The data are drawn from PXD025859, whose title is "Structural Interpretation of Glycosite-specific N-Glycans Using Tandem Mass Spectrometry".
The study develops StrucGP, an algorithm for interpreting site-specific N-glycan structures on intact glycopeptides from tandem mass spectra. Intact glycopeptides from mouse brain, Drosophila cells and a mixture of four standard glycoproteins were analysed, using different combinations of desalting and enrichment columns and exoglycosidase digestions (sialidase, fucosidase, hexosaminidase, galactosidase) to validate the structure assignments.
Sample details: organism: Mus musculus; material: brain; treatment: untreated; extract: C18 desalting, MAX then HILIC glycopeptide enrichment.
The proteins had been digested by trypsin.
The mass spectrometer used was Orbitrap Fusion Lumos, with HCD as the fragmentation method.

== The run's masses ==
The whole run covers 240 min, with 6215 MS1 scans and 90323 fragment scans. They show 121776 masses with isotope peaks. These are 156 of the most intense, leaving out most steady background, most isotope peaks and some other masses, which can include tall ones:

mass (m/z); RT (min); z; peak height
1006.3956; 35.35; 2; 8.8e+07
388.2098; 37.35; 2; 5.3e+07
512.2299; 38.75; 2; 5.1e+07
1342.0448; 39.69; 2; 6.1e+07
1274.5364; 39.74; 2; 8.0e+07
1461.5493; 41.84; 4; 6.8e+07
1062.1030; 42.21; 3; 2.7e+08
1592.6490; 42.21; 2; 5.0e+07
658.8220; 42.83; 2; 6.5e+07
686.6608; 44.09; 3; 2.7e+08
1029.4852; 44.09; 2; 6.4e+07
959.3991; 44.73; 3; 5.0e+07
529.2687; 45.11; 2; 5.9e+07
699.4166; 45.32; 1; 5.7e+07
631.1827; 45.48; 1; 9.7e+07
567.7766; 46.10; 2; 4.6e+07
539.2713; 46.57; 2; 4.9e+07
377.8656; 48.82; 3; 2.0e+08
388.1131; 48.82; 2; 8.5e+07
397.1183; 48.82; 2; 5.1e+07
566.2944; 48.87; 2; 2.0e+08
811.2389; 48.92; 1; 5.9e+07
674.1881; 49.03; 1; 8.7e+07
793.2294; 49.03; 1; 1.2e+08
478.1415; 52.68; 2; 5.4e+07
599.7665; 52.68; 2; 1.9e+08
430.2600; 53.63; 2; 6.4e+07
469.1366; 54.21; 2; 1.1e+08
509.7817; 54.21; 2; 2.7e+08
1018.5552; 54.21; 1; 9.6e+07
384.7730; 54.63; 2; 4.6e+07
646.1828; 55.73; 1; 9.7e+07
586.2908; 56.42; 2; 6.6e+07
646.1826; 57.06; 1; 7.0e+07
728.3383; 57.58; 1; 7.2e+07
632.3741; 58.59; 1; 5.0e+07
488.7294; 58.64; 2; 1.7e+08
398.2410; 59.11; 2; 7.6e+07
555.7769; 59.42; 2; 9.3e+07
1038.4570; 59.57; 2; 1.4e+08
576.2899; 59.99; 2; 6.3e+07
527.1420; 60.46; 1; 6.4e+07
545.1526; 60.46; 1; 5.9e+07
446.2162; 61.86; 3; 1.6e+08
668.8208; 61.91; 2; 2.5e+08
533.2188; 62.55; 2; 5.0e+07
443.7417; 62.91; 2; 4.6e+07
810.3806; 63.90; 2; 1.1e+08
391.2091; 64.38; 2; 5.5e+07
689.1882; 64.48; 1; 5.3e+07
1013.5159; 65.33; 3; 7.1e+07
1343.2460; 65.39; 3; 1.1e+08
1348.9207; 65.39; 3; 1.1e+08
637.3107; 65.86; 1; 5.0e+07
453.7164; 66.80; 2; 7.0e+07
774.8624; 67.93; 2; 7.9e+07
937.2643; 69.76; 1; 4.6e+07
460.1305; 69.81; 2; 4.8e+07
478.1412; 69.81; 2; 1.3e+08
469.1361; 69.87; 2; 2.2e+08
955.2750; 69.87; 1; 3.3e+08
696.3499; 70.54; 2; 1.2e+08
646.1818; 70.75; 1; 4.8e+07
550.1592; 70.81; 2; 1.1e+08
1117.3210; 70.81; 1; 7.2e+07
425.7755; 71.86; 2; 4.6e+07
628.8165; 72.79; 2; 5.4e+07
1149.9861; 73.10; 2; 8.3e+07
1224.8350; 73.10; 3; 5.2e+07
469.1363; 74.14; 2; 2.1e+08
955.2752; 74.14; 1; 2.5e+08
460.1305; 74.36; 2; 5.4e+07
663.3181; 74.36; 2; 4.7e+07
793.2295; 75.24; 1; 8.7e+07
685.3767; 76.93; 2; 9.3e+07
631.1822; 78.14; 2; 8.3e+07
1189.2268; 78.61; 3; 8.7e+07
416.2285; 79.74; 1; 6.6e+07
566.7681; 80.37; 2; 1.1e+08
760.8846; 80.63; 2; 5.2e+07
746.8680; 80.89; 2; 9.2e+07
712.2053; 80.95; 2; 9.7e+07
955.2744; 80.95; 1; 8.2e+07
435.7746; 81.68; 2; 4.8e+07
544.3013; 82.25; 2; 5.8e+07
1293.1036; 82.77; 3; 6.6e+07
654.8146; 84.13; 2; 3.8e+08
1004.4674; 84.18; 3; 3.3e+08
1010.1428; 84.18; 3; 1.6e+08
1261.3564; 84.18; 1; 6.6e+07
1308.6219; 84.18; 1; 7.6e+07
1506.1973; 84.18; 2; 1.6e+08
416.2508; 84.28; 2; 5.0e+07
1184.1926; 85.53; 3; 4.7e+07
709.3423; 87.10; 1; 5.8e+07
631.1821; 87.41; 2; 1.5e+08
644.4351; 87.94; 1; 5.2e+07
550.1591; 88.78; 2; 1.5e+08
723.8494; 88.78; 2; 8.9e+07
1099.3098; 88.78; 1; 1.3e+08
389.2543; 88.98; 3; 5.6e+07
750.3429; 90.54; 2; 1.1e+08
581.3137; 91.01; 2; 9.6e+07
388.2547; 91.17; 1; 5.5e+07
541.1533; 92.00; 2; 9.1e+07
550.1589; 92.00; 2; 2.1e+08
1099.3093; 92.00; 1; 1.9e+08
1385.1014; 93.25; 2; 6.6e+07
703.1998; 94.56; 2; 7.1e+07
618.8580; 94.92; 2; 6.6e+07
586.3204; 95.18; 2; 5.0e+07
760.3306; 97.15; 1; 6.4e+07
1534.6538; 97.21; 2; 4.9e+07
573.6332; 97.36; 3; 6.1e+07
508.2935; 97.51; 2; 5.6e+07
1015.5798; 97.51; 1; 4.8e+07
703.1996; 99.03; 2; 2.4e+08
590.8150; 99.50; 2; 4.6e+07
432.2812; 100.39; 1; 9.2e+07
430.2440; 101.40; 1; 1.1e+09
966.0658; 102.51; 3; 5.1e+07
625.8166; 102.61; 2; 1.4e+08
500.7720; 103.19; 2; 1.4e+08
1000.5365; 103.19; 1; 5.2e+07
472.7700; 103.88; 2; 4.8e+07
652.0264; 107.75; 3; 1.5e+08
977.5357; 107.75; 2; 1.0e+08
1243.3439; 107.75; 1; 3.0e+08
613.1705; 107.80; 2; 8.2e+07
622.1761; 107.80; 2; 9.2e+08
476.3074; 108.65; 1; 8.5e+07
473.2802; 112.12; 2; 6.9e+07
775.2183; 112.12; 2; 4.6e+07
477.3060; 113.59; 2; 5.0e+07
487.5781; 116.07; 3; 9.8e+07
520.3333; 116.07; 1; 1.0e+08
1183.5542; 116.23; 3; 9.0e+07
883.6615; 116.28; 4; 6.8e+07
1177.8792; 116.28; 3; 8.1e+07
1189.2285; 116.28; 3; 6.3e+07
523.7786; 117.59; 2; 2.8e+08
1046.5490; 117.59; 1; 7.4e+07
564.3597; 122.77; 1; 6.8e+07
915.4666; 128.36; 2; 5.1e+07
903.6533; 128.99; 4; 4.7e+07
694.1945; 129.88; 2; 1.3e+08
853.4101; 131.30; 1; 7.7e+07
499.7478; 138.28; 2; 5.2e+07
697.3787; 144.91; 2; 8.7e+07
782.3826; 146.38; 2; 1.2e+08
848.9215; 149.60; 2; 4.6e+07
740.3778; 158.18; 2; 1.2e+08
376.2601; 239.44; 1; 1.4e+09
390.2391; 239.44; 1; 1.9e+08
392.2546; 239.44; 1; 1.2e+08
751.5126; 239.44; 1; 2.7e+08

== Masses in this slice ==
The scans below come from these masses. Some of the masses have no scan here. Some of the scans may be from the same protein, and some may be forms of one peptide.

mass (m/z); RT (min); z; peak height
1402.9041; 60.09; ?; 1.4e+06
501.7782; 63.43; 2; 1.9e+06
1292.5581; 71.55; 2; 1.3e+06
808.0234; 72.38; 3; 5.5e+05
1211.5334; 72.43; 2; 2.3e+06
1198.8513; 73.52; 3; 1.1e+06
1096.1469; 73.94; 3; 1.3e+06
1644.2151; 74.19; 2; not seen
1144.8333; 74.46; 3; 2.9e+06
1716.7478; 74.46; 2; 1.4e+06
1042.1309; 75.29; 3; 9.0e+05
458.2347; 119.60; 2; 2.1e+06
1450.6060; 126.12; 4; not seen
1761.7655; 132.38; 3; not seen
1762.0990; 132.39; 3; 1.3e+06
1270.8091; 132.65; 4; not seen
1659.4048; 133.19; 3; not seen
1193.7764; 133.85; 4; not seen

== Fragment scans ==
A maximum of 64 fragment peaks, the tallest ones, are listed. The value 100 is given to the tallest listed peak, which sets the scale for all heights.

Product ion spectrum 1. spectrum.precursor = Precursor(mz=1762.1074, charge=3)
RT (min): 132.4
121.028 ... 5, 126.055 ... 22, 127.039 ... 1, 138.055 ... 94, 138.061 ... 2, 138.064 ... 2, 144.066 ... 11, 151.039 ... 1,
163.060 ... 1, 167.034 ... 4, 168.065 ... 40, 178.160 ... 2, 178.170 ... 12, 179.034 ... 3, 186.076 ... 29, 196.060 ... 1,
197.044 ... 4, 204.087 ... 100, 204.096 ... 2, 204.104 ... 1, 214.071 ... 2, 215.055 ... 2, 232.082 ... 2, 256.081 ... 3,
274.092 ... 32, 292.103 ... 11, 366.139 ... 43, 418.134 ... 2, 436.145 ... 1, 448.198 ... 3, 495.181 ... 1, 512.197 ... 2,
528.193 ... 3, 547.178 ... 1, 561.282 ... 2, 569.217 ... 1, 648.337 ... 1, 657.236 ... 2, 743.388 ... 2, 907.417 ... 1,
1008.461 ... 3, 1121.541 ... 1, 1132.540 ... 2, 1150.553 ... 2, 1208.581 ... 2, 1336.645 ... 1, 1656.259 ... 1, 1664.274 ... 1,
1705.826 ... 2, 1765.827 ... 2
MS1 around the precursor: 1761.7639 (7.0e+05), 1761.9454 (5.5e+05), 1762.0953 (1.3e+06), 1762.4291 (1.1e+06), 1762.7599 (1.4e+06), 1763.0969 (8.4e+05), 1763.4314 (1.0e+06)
Peptide: FYHITVSSSQPNSSNDNIQSITSGDWDVTK with an N-glycan of about 1956 Da, composition not settled, taking the precursor as the M+1 isotope peak, probability 90%
Source protein: A-type potassium channel modulatory protein DPP6 (Dpp6, Q9Z218)
Ion assignments:
mz,ion
204.087,HexNAc oxonium
138.055,HexNAc fragment oxonium
366.139,HexHexNAc oxonium
168.065,HexNAc-2H2O oxonium
186.076,HexNAc-H2O oxonium
144.066,HexNAc fragment oxonium
528.193,Hex2HexNAc oxonium
1008.461,y9+
448.198,b3+
1150.553,b10+
1765.827,Y1++
512.197,HexHexNAcFuc oxonium
1208.581,y11+
1132.540,b10-H2O+
561.282,b4+
743.388,b6-H2O+
907.417,y8+
648.337,y5+
1336.645,y12+
1664.274,Y0++
1121.541,y10+

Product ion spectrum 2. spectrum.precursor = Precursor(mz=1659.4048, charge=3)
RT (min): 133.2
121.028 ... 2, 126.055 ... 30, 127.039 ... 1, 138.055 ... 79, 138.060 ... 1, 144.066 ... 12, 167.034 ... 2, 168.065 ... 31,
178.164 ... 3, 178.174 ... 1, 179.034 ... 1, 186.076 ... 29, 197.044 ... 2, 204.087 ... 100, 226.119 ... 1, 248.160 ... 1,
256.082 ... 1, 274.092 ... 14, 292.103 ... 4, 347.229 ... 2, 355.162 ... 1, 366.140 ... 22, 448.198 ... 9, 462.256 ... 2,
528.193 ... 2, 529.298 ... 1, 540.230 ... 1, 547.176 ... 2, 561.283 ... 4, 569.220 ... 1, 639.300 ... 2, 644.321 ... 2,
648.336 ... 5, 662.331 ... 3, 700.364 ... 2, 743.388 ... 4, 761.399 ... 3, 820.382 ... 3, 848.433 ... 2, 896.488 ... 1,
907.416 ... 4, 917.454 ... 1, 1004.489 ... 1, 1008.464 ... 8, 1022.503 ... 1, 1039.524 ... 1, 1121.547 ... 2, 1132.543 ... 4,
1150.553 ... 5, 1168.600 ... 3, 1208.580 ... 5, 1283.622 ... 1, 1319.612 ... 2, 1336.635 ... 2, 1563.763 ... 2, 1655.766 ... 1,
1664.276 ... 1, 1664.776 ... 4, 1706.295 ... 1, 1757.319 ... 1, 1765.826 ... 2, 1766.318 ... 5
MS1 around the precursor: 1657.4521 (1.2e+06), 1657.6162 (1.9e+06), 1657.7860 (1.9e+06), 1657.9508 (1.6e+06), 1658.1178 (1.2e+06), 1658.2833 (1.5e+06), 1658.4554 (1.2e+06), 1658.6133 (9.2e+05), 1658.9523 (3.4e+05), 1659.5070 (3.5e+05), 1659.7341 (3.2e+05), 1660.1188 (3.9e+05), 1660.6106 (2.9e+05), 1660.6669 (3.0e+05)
Peptide: FYHITVSSSQPNSSNDNIQSITSGDWDVTK with an N-glycan of about 1648 Da, composition not settled, taking the precursor as the M+1 isotope peak, probability 90%
Source protein: A-type potassium channel modulatory protein DPP6 (Dpp6, Q9Z218)
Ion assignments:
mz,ion
204.087,HexNAc oxonium
138.055,HexNAc fragment oxonium
168.065,HexNAc-2H2O oxonium
186.076,HexNAc-H2O oxonium
366.140,HexHexNAc oxonium
144.066,HexNAc fragment oxonium
448.198,b3+
1008.464,y9+
1766.318,Y1++ iso1
648.336,y5+
1208.580,y11+
1150.553,b10+
743.388,b6-H2O+
561.283,b4+
1132.543,b10-H2O+
1664.776,Y0++ iso1
907.416,y8+
761.399,b6+
662.331,b5+
820.382,y7+
1563.763,y14+
1336.635,y12+
644.321,b5-H2O+
1121.547,y10+
347.229,y3+
848.433,b7+
1765.826,Y1++
462.256,y4+
1319.612,y12-NH3+
528.193,Hex2HexNAc oxonium
1664.276,Y0++
248.160,y2+
1004.489,b9-H2O+
226.119,internal-QP
917.454,b8-H2O+
1022.503,b9+

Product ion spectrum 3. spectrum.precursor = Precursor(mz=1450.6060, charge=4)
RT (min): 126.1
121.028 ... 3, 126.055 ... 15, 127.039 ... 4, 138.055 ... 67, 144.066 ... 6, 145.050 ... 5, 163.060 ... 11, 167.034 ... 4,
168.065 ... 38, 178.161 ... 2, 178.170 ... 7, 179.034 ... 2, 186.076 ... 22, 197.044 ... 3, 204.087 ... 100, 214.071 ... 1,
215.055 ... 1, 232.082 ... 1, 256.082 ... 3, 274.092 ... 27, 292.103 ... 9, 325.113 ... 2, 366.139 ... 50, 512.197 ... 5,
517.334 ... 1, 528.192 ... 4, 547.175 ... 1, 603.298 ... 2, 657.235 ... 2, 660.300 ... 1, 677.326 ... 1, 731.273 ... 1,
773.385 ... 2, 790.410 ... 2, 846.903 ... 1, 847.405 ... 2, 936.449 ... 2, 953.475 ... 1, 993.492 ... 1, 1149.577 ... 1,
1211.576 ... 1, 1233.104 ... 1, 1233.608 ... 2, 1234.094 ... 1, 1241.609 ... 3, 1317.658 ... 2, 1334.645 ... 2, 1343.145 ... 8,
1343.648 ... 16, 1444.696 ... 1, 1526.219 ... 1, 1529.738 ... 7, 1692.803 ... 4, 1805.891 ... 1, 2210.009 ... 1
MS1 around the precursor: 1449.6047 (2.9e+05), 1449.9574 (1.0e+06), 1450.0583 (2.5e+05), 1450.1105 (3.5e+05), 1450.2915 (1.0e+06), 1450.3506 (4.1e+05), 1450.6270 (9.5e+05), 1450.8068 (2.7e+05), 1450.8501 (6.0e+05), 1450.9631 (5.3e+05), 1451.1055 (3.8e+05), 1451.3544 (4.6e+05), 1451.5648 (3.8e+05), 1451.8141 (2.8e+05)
Peptide: ANYSLQIYPDESHYFHSVALK, glycosylated (about 3317 Da of glycan, composition uncertain), probability 90%
Source protein: A-type potassium channel modulatory protein DPP6 (Dpp6, Q9Z218)
Ion assignments:
mz,ion
204.087,HexNAc oxonium
138.055,HexNAc fragment oxonium
366.139,HexHexNAc oxonium
168.065,HexNAc-2H2O oxonium
274.092,NeuAc-H2O oxonium
186.076,HexNAc-H2O oxonium
1343.648,Y1++ iso1
292.103,NeuAc oxonium
1343.145,Y1++
1529.738,y13+
144.066,HexNAc fragment oxonium
512.197,HexHexNAcFuc oxonium
1692.803,y14+
528.192,Hex2HexNAc oxonium
1241.609,Y0++
773.385,b7-NH3+
657.235,HexHexNAcNeuAc oxonium
847.405,y14++ iso1
790.410,b7+
936.449,b8-NH3+
1317.658,y11+
1805.891,y15+
953.475,b8+
517.334,y5+
1444.696,Y2++
677.326,b6+
846.903,y14++
660.300,b6-NH3+

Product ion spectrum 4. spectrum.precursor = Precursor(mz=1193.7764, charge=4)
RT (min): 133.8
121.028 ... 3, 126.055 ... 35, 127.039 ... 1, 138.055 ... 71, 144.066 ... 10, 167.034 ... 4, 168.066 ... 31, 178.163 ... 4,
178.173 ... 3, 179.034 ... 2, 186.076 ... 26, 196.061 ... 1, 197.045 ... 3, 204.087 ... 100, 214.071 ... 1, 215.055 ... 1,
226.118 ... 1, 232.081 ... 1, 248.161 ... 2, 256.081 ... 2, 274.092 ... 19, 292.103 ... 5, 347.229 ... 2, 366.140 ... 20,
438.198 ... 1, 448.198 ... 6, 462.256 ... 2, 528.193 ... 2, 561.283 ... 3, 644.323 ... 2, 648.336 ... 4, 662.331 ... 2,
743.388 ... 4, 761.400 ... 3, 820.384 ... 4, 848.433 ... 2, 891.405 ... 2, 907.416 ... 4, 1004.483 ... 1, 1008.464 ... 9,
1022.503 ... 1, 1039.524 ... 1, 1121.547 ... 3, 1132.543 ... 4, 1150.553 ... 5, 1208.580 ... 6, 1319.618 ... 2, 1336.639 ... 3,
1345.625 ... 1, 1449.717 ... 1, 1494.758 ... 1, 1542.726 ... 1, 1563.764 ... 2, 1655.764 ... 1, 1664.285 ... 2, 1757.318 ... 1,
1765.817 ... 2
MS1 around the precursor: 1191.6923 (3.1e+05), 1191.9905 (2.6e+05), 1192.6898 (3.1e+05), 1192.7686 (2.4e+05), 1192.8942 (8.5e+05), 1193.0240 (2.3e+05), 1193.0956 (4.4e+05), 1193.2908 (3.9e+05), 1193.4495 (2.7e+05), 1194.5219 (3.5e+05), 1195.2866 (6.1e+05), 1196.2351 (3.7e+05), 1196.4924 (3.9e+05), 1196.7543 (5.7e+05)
Peptide: FYHITVSSSQPNSSNDNIQSITSGDWDVTK plus an N-glycan near 1445 Da; its composition is open, probability 90%
Source protein: A-type potassium channel modulatory protein DPP6 (Dpp6, Q9Z218)
Ion assignments:
mz,ion
204.087,HexNAc oxonium
138.055,HexNAc fragment oxonium
168.066,HexNAc-2H2O oxonium
186.076,HexNAc-H2O oxonium
366.140,HexHexNAc oxonium
144.066,HexNAc fragment oxonium
1008.464,y9+
448.198,b3+
1208.580,y11+
1150.553,b10+
907.416,y8+
648.336,y5+
1132.543,b10-H2O+
743.388,b6-H2O+
820.384,y7+
1336.639,y12+
561.283,b4+
761.400,b6+
1121.547,y10+
662.331,b5+
1765.817,Y1++
1319.618,y12-NH3+
1563.764,y14+
848.433,b7+
462.256,y4+
248.161,y2+
1664.285,Y0++
347.229,y3+
644.323,b5-H2O+
528.193,Hex2HexNAc oxonium
226.118,internal-QP
1449.717,y13+
1004.483,b9-H2O+
1022.503,b9+

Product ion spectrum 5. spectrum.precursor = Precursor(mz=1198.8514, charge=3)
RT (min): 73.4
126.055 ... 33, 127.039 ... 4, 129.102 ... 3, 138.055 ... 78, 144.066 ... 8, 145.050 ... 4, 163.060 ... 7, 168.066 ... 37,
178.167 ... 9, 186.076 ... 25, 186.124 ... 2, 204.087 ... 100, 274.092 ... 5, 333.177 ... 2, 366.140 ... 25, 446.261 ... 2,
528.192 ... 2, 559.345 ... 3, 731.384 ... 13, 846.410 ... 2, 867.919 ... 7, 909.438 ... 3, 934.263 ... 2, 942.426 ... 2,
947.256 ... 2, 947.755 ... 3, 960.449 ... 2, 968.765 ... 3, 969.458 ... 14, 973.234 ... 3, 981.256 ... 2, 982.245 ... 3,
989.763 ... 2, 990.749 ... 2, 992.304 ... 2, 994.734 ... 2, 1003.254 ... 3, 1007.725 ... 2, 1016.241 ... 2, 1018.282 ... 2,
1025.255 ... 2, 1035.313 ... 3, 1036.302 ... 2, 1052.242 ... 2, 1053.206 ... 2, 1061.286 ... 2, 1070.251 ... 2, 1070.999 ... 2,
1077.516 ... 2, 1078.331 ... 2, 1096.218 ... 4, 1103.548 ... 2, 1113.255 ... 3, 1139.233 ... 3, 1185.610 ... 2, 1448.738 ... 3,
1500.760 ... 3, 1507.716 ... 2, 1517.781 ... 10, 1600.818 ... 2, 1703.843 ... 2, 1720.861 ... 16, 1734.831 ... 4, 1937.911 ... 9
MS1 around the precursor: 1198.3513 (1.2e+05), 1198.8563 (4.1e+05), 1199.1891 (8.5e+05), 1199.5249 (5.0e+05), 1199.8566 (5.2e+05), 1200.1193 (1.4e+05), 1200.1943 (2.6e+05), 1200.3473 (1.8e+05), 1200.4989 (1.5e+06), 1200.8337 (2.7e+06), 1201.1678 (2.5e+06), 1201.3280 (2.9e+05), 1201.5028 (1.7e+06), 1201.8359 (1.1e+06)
Peptide: NVETNNSTVLIEGK plus an N-glycan near 2077 Da; its composition is open, probability 90%
Source protein: A-type potassium channel modulatory protein DPP6 (Dpp6, Q9Z218)
Ion assignments:
mz,ion
204.087,HexNAc oxonium
138.055,HexNAc fragment oxonium
168.066,HexNAc-2H2O oxonium
186.076,HexNAc-H2O oxonium
366.140,HexHexNAc oxonium
1720.861,Y1+
1517.781,Y0+
144.066,HexNAc fragment oxonium
559.345,y5+
129.102,y1-H2O+
333.177,y3+
942.426,b9-NH3+
1185.610,b11+
528.192,Hex2HexNAc oxonium
186.124,a2+
446.261,y4+

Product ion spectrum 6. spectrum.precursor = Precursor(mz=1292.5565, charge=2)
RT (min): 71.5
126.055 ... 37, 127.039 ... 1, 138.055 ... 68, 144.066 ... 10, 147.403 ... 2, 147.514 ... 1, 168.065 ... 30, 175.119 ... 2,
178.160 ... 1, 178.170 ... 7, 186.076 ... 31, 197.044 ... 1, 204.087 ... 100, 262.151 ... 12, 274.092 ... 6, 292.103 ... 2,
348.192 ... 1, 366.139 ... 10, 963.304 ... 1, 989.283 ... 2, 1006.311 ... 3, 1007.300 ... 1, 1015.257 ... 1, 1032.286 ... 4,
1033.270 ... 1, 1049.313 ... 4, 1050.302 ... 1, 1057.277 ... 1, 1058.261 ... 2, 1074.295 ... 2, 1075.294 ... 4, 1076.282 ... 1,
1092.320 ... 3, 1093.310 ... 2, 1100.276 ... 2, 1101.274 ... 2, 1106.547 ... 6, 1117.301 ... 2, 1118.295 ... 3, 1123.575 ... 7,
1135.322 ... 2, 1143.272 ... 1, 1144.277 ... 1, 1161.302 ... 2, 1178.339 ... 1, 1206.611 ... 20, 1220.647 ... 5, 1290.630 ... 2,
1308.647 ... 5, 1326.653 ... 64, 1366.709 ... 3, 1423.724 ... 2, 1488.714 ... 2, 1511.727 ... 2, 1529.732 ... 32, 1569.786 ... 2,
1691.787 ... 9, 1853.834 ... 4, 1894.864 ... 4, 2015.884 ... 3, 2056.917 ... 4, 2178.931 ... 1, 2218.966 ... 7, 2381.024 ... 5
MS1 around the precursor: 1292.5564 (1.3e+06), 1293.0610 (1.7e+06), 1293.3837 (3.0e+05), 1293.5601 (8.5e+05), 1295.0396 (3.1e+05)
Peptide: LAYATINDSR carrying about 1461 Da of N-glycan of unsettled composition, probability 90%
Source protein: A-type potassium channel modulatory protein DPP6 (Dpp6, Q9Z218)
Ion assignments:
mz,ion
204.087,HexNAc oxonium
138.055,HexNAc fragment oxonium
1326.653,Y1+
1529.732,Y2+
186.076,HexNAc-H2O oxonium
168.065,HexNAc-2H2O oxonium
262.151,y2+
144.066,HexNAc fragment oxonium
366.139,HexHexNAc oxonium
1691.787,Y3+
1123.575,Y0+
1853.834,Y4+
2015.884,Y5+
175.119,y1+
348.192,b3+

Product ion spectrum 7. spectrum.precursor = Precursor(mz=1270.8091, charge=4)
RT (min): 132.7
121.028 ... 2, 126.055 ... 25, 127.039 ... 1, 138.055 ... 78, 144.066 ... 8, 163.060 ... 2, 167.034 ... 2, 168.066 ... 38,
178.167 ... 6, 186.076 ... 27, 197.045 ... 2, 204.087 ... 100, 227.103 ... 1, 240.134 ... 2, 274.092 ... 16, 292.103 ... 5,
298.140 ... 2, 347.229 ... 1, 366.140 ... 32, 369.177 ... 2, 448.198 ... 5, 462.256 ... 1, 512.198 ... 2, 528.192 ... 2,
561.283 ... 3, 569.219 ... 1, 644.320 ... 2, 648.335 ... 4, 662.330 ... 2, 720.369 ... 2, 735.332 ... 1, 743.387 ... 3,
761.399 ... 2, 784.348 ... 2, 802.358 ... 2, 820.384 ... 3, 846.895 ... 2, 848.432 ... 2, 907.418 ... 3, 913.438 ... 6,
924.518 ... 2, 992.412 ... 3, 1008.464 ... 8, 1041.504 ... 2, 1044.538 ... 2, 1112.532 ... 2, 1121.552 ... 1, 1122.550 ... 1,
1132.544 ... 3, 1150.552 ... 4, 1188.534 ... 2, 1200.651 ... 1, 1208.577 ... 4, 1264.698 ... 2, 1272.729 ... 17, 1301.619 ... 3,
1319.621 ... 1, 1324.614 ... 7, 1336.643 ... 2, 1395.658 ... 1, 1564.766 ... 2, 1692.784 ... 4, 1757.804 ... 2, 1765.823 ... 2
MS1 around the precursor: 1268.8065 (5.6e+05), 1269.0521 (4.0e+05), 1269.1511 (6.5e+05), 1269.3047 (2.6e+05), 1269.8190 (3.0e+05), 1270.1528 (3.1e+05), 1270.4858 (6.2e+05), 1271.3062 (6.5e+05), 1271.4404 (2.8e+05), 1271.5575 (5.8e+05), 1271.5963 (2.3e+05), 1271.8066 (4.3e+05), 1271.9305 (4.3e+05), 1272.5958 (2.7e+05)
Peptide: unidentified

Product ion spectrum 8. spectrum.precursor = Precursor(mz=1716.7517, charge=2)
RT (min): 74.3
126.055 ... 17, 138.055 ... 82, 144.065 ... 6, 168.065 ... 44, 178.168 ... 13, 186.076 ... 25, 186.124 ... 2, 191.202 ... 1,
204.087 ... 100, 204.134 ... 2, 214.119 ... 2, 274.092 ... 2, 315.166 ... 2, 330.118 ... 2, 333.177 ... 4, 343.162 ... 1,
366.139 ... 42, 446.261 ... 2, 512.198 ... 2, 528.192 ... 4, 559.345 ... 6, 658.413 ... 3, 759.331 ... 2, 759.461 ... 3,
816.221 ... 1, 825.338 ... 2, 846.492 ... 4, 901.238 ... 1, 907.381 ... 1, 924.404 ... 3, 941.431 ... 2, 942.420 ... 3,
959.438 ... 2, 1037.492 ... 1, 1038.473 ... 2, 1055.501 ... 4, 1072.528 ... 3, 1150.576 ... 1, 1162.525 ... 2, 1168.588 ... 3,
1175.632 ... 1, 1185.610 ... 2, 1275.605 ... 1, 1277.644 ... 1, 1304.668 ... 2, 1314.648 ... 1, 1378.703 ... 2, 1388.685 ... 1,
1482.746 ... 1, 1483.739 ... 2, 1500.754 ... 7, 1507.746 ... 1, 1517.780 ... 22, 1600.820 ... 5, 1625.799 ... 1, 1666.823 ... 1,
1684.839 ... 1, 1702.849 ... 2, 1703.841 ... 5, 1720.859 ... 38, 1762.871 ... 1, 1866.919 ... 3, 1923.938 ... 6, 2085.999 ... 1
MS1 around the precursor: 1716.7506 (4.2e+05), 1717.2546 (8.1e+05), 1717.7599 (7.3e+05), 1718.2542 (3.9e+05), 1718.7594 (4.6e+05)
Peptide: NVETNNSTVLIEGK carrying about 1915 Da of N-glycan of unsettled composition, probability 90%
Source protein: A-type potassium channel modulatory protein DPP6 (Dpp6, Q9Z218)
Ion assignments:
mz,ion
204.087,HexNAc oxonium
138.055,HexNAc fragment oxonium
168.065,HexNAc-2H2O oxonium
366.139,HexHexNAc oxonium
1720.859,Y1+
186.076,HexNAc-H2O oxonium
1517.780,Y0+
1923.938,Y2+
144.065,HexNAc fragment oxonium
559.345,y5+
846.492,y8+
1055.501,b10-NH3+
528.192,Hex2HexNAc oxonium
333.177,y3+
759.461,y7+
942.420,b9-NH3+
1168.588,b11-NH3+
1072.528,b10+
658.413,y6+
1866.919,Y1+Fuc+
941.431,b9-H2O+
446.261,y4+
186.124,a2+
1185.610,b11+
204.134,y2+
315.166,a3+
1304.668,y12+
512.198,HexHexNAcFuc oxonium
959.438,b9+
759.331,b7+
214.119,b2+
2085.999,Y3+
343.162,b3+
1314.648,b12+
1175.632,y11+

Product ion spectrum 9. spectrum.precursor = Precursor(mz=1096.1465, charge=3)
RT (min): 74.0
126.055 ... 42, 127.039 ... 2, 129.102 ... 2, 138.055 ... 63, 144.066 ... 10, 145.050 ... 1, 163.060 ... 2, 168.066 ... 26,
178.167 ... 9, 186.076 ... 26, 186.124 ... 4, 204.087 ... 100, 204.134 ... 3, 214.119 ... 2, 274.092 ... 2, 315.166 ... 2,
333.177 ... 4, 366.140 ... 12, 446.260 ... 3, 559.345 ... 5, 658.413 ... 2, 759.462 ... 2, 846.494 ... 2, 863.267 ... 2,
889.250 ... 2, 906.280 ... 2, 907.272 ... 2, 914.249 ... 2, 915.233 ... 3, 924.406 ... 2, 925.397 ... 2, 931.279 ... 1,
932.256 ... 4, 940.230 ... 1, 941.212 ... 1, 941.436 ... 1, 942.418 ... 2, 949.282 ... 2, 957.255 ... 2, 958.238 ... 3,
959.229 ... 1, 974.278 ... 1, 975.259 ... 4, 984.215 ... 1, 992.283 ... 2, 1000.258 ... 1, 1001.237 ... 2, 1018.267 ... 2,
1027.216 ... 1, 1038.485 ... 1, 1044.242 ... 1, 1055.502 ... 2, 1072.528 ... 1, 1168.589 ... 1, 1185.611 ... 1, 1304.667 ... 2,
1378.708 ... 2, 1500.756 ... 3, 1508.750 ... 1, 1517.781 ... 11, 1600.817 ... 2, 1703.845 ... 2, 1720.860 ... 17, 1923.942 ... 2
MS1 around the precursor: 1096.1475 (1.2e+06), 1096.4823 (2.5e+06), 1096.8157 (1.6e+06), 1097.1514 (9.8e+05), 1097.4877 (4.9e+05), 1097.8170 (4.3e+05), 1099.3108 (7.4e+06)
Peptide: NVETNNSTVLIEGK with an N-glycan of about 1769 Da, composition not settled, probability 90%
Source protein: A-type potassium channel modulatory protein DPP6 (Dpp6, Q9Z218)
Ion assignments:
mz,ion
204.087,HexNAc oxonium
138.055,HexNAc fragment oxonium
186.076,HexNAc-H2O oxonium
168.066,HexNAc-2H2O oxonium
1720.860,Y1+
366.140,HexHexNAc oxonium
1517.781,Y0+
144.066,HexNAc fragment oxonium
559.345,y5+
333.177,y3+
186.124,a2+
204.134,y2+
446.260,y4+
846.494,y8+
759.462,y7+
315.166,a3+
214.119,b2+
942.418,b9-NH3+
1055.502,b10-NH3+
658.413,y6+
1304.667,y12+
129.102,y1-H2O+
1923.942,Y2+
941.436,b9-H2O+
1072.528,b10+
1168.589,b11-NH3+
1185.611,b11+

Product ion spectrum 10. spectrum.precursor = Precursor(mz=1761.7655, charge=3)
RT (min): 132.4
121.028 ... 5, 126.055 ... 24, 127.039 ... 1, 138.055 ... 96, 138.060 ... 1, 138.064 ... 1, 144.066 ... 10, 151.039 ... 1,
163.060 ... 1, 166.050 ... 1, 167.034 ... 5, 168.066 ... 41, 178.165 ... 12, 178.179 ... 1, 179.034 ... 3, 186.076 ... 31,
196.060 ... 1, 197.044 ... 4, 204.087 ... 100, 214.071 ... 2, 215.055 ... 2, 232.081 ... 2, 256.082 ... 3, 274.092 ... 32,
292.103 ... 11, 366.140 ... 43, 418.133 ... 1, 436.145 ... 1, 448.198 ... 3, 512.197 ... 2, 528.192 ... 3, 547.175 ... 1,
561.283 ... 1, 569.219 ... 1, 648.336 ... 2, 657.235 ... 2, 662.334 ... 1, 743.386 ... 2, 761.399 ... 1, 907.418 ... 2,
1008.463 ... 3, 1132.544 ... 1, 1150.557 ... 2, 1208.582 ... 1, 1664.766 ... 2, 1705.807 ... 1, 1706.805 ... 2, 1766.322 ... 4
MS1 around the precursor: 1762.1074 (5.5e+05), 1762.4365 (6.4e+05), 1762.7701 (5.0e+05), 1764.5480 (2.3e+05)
Peptide: not identified

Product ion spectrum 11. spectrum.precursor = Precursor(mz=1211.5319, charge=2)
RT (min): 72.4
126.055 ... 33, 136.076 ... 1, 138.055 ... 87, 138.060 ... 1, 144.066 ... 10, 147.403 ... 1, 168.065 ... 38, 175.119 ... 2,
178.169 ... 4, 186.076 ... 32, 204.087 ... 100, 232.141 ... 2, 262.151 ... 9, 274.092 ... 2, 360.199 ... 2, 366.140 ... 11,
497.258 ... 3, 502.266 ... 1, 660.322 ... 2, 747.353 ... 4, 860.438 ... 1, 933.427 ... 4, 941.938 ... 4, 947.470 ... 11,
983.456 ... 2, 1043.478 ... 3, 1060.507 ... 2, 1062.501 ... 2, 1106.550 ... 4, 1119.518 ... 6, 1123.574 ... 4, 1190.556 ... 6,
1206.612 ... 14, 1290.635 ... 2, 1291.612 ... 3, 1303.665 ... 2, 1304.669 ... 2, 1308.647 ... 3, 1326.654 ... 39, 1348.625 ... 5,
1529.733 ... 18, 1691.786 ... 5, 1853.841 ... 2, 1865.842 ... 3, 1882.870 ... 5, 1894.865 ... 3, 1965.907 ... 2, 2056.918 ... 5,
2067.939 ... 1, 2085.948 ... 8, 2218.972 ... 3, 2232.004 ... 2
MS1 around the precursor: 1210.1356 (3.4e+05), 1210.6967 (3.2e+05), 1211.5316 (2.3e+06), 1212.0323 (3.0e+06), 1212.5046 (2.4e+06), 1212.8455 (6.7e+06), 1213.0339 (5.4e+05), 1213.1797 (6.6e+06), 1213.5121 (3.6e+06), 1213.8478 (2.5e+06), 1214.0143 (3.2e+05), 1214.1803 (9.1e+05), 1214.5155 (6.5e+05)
Peptide: LAYATIN(HexNAc4Hex3)DSR, probability 90%
Source protein: A-type potassium channel modulatory protein DPP6 (Dpp6, Q9Z218)
Ion assignments:
mz,ion
204.087,HexNAc oxonium
138.055,HexNAc fragment oxonium
1326.654,Y1+
168.065,HexNAc-2H2O oxonium
186.076,HexNAc-H2O oxonium
1529.733,Y2+
366.140,HexHexNAc oxonium
144.066,HexNAc fragment oxonium
262.151,y2+
1691.786,Y3+
1123.574,Y0+
1853.841,Y4+
175.119,y1+
136.076,immonium Y
502.266,b5-H2O+

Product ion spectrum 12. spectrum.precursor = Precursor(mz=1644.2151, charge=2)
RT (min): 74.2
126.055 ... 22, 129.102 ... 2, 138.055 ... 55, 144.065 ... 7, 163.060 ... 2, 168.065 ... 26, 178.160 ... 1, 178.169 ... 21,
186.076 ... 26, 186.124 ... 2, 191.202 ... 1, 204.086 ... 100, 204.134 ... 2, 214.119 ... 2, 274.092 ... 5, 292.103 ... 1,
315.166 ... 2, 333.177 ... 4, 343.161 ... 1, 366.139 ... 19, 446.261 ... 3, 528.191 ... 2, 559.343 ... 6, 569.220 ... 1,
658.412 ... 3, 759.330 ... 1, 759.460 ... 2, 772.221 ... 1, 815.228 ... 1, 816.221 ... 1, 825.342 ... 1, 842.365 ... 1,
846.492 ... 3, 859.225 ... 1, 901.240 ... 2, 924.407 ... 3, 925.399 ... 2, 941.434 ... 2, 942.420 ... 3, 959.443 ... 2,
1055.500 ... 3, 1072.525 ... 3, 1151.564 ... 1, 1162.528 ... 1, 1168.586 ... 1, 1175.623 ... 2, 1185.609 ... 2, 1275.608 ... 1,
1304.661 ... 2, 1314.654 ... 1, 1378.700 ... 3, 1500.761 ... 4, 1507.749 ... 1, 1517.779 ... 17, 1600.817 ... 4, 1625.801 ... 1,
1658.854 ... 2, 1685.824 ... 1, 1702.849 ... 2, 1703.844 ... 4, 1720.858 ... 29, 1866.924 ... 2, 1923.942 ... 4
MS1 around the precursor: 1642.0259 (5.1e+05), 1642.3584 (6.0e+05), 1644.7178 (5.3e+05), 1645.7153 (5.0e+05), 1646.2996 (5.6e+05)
Peptide: NVETNNSTVLIEGK, glycosylated (about 1769 Da of glycan, composition uncertain), taking the precursor as the M+1 isotope peak, probability 90%
Source protein: A-type potassium channel modulatory protein DPP6 (Dpp6, Q9Z218)
Ion assignments:
mz,ion
204.086,HexNAc oxonium
138.055,HexNAc fragment oxonium
1720.858,Y1+
168.065,HexNAc-2H2O oxonium
186.076,HexNAc-H2O oxonium
366.139,HexHexNAc oxonium
1517.779,Y0+
144.065,HexNAc fragment oxonium
559.343,y5+
333.177,y3+
1923.942,Y2+
846.492,y8+
942.420,b9-NH3+
446.261,y4+
1055.500,b10-NH3+
658.412,y6+
1072.525,b10+
759.460,y7+
186.124,a2+
315.166,a3+
214.119,b2+
1304.661,y12+
528.191,Hex2HexNAc oxonium
959.443,b9+
941.434,b9-H2O+
1866.924,Y1+Fuc+
1185.609,b11+
1175.623,y11+
204.134,y2+
129.102,y1-H2O+
1168.586,b11-NH3+
759.330,b7+
343.161,b3+
842.365,b8-H2O+
1314.654,b12+

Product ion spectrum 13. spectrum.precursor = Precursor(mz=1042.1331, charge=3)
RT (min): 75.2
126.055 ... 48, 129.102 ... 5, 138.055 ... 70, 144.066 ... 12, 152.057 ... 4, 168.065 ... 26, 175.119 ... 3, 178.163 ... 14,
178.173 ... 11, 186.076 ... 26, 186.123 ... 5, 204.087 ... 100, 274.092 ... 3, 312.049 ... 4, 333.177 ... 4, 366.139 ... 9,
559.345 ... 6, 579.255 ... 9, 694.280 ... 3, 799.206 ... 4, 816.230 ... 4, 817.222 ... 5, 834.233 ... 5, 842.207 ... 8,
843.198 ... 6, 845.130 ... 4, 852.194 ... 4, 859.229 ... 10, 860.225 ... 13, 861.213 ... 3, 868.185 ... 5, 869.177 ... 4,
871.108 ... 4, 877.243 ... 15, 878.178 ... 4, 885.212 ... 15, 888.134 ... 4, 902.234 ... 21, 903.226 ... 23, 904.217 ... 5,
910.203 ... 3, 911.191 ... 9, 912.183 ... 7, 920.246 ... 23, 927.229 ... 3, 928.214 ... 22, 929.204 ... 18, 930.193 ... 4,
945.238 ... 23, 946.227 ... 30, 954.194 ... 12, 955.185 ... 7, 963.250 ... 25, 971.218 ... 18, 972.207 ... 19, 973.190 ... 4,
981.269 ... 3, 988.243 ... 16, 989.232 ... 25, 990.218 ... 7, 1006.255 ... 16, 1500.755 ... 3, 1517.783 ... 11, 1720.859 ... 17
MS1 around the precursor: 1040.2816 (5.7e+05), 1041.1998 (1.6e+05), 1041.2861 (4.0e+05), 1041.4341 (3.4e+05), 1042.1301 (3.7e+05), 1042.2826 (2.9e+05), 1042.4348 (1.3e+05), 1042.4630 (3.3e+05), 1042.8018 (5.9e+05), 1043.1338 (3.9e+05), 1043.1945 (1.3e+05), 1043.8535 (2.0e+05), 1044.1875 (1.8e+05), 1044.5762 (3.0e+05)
Peptide: no reliable match

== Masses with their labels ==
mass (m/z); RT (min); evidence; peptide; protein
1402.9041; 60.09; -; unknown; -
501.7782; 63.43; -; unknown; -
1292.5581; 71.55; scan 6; LAYATINDSR with an N-glycan of about 1461 Da, composition not settled; Dpp6
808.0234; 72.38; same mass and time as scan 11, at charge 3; LAYATIN(HexNAc4Hex3)DSR; Dpp6
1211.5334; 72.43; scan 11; LAYATIN(HexNAc4Hex3)DSR; Dpp6
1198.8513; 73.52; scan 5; NVETNNSTVLIEGK carrying about 2077 Da of N-glycan of unsettled composition; Dpp6
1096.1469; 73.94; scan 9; NVETNNSTVLIEGK plus an N-glycan near 1769 Da; its composition is open; Dpp6
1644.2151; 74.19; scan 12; NVETNNSTVLIEGK with an N-glycan of about 1769 Da, composition not settled, taking the precursor as the M+1 isotope peak; Dpp6
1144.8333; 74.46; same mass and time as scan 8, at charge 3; NVETNNSTVLIEGK carrying about 1915 Da of N-glycan of unsettled composition; Dpp6
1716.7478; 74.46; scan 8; NVETNNSTVLIEGK, glycosylated (about 1915 Da of glycan, composition uncertain); Dpp6
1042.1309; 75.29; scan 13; unknown; -
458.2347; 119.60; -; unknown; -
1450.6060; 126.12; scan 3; ANYSLQIYPDESHYFHSVALK carrying about 3317 Da of N-glycan of unsettled composition; Dpp6
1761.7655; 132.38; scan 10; unknown; -
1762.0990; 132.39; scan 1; FYHITVSSSQPNSSNDNIQSITSGDWDVTK carrying about 1956 Da of N-glycan of unsettled composition, taking the precursor as the M+1 isotope peak; Dpp6
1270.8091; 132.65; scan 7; unknown; -
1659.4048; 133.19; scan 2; FYHITVSSSQPNSSNDNIQSITSGDWDVTK, glycosylated (about 1648 Da of glycan, composition uncertain), taking the precursor as the M+1 isotope peak; Dpp6
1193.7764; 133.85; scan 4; FYHITVSSSQPNSSNDNIQSITSGDWDVTK carrying about 1445 Da of N-glycan of unsettled composition; Dpp6

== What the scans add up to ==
- Scans 1, 2, 3, 4, 5, 6, 8, 9, 11 and 12: 4 peptides of A-type potassium channel modulatory protein DPP6 (Dpp6, Q9Z218). These scans cover residues 108-121, 252-261, 399-428 and 751-771 of its 804 residues.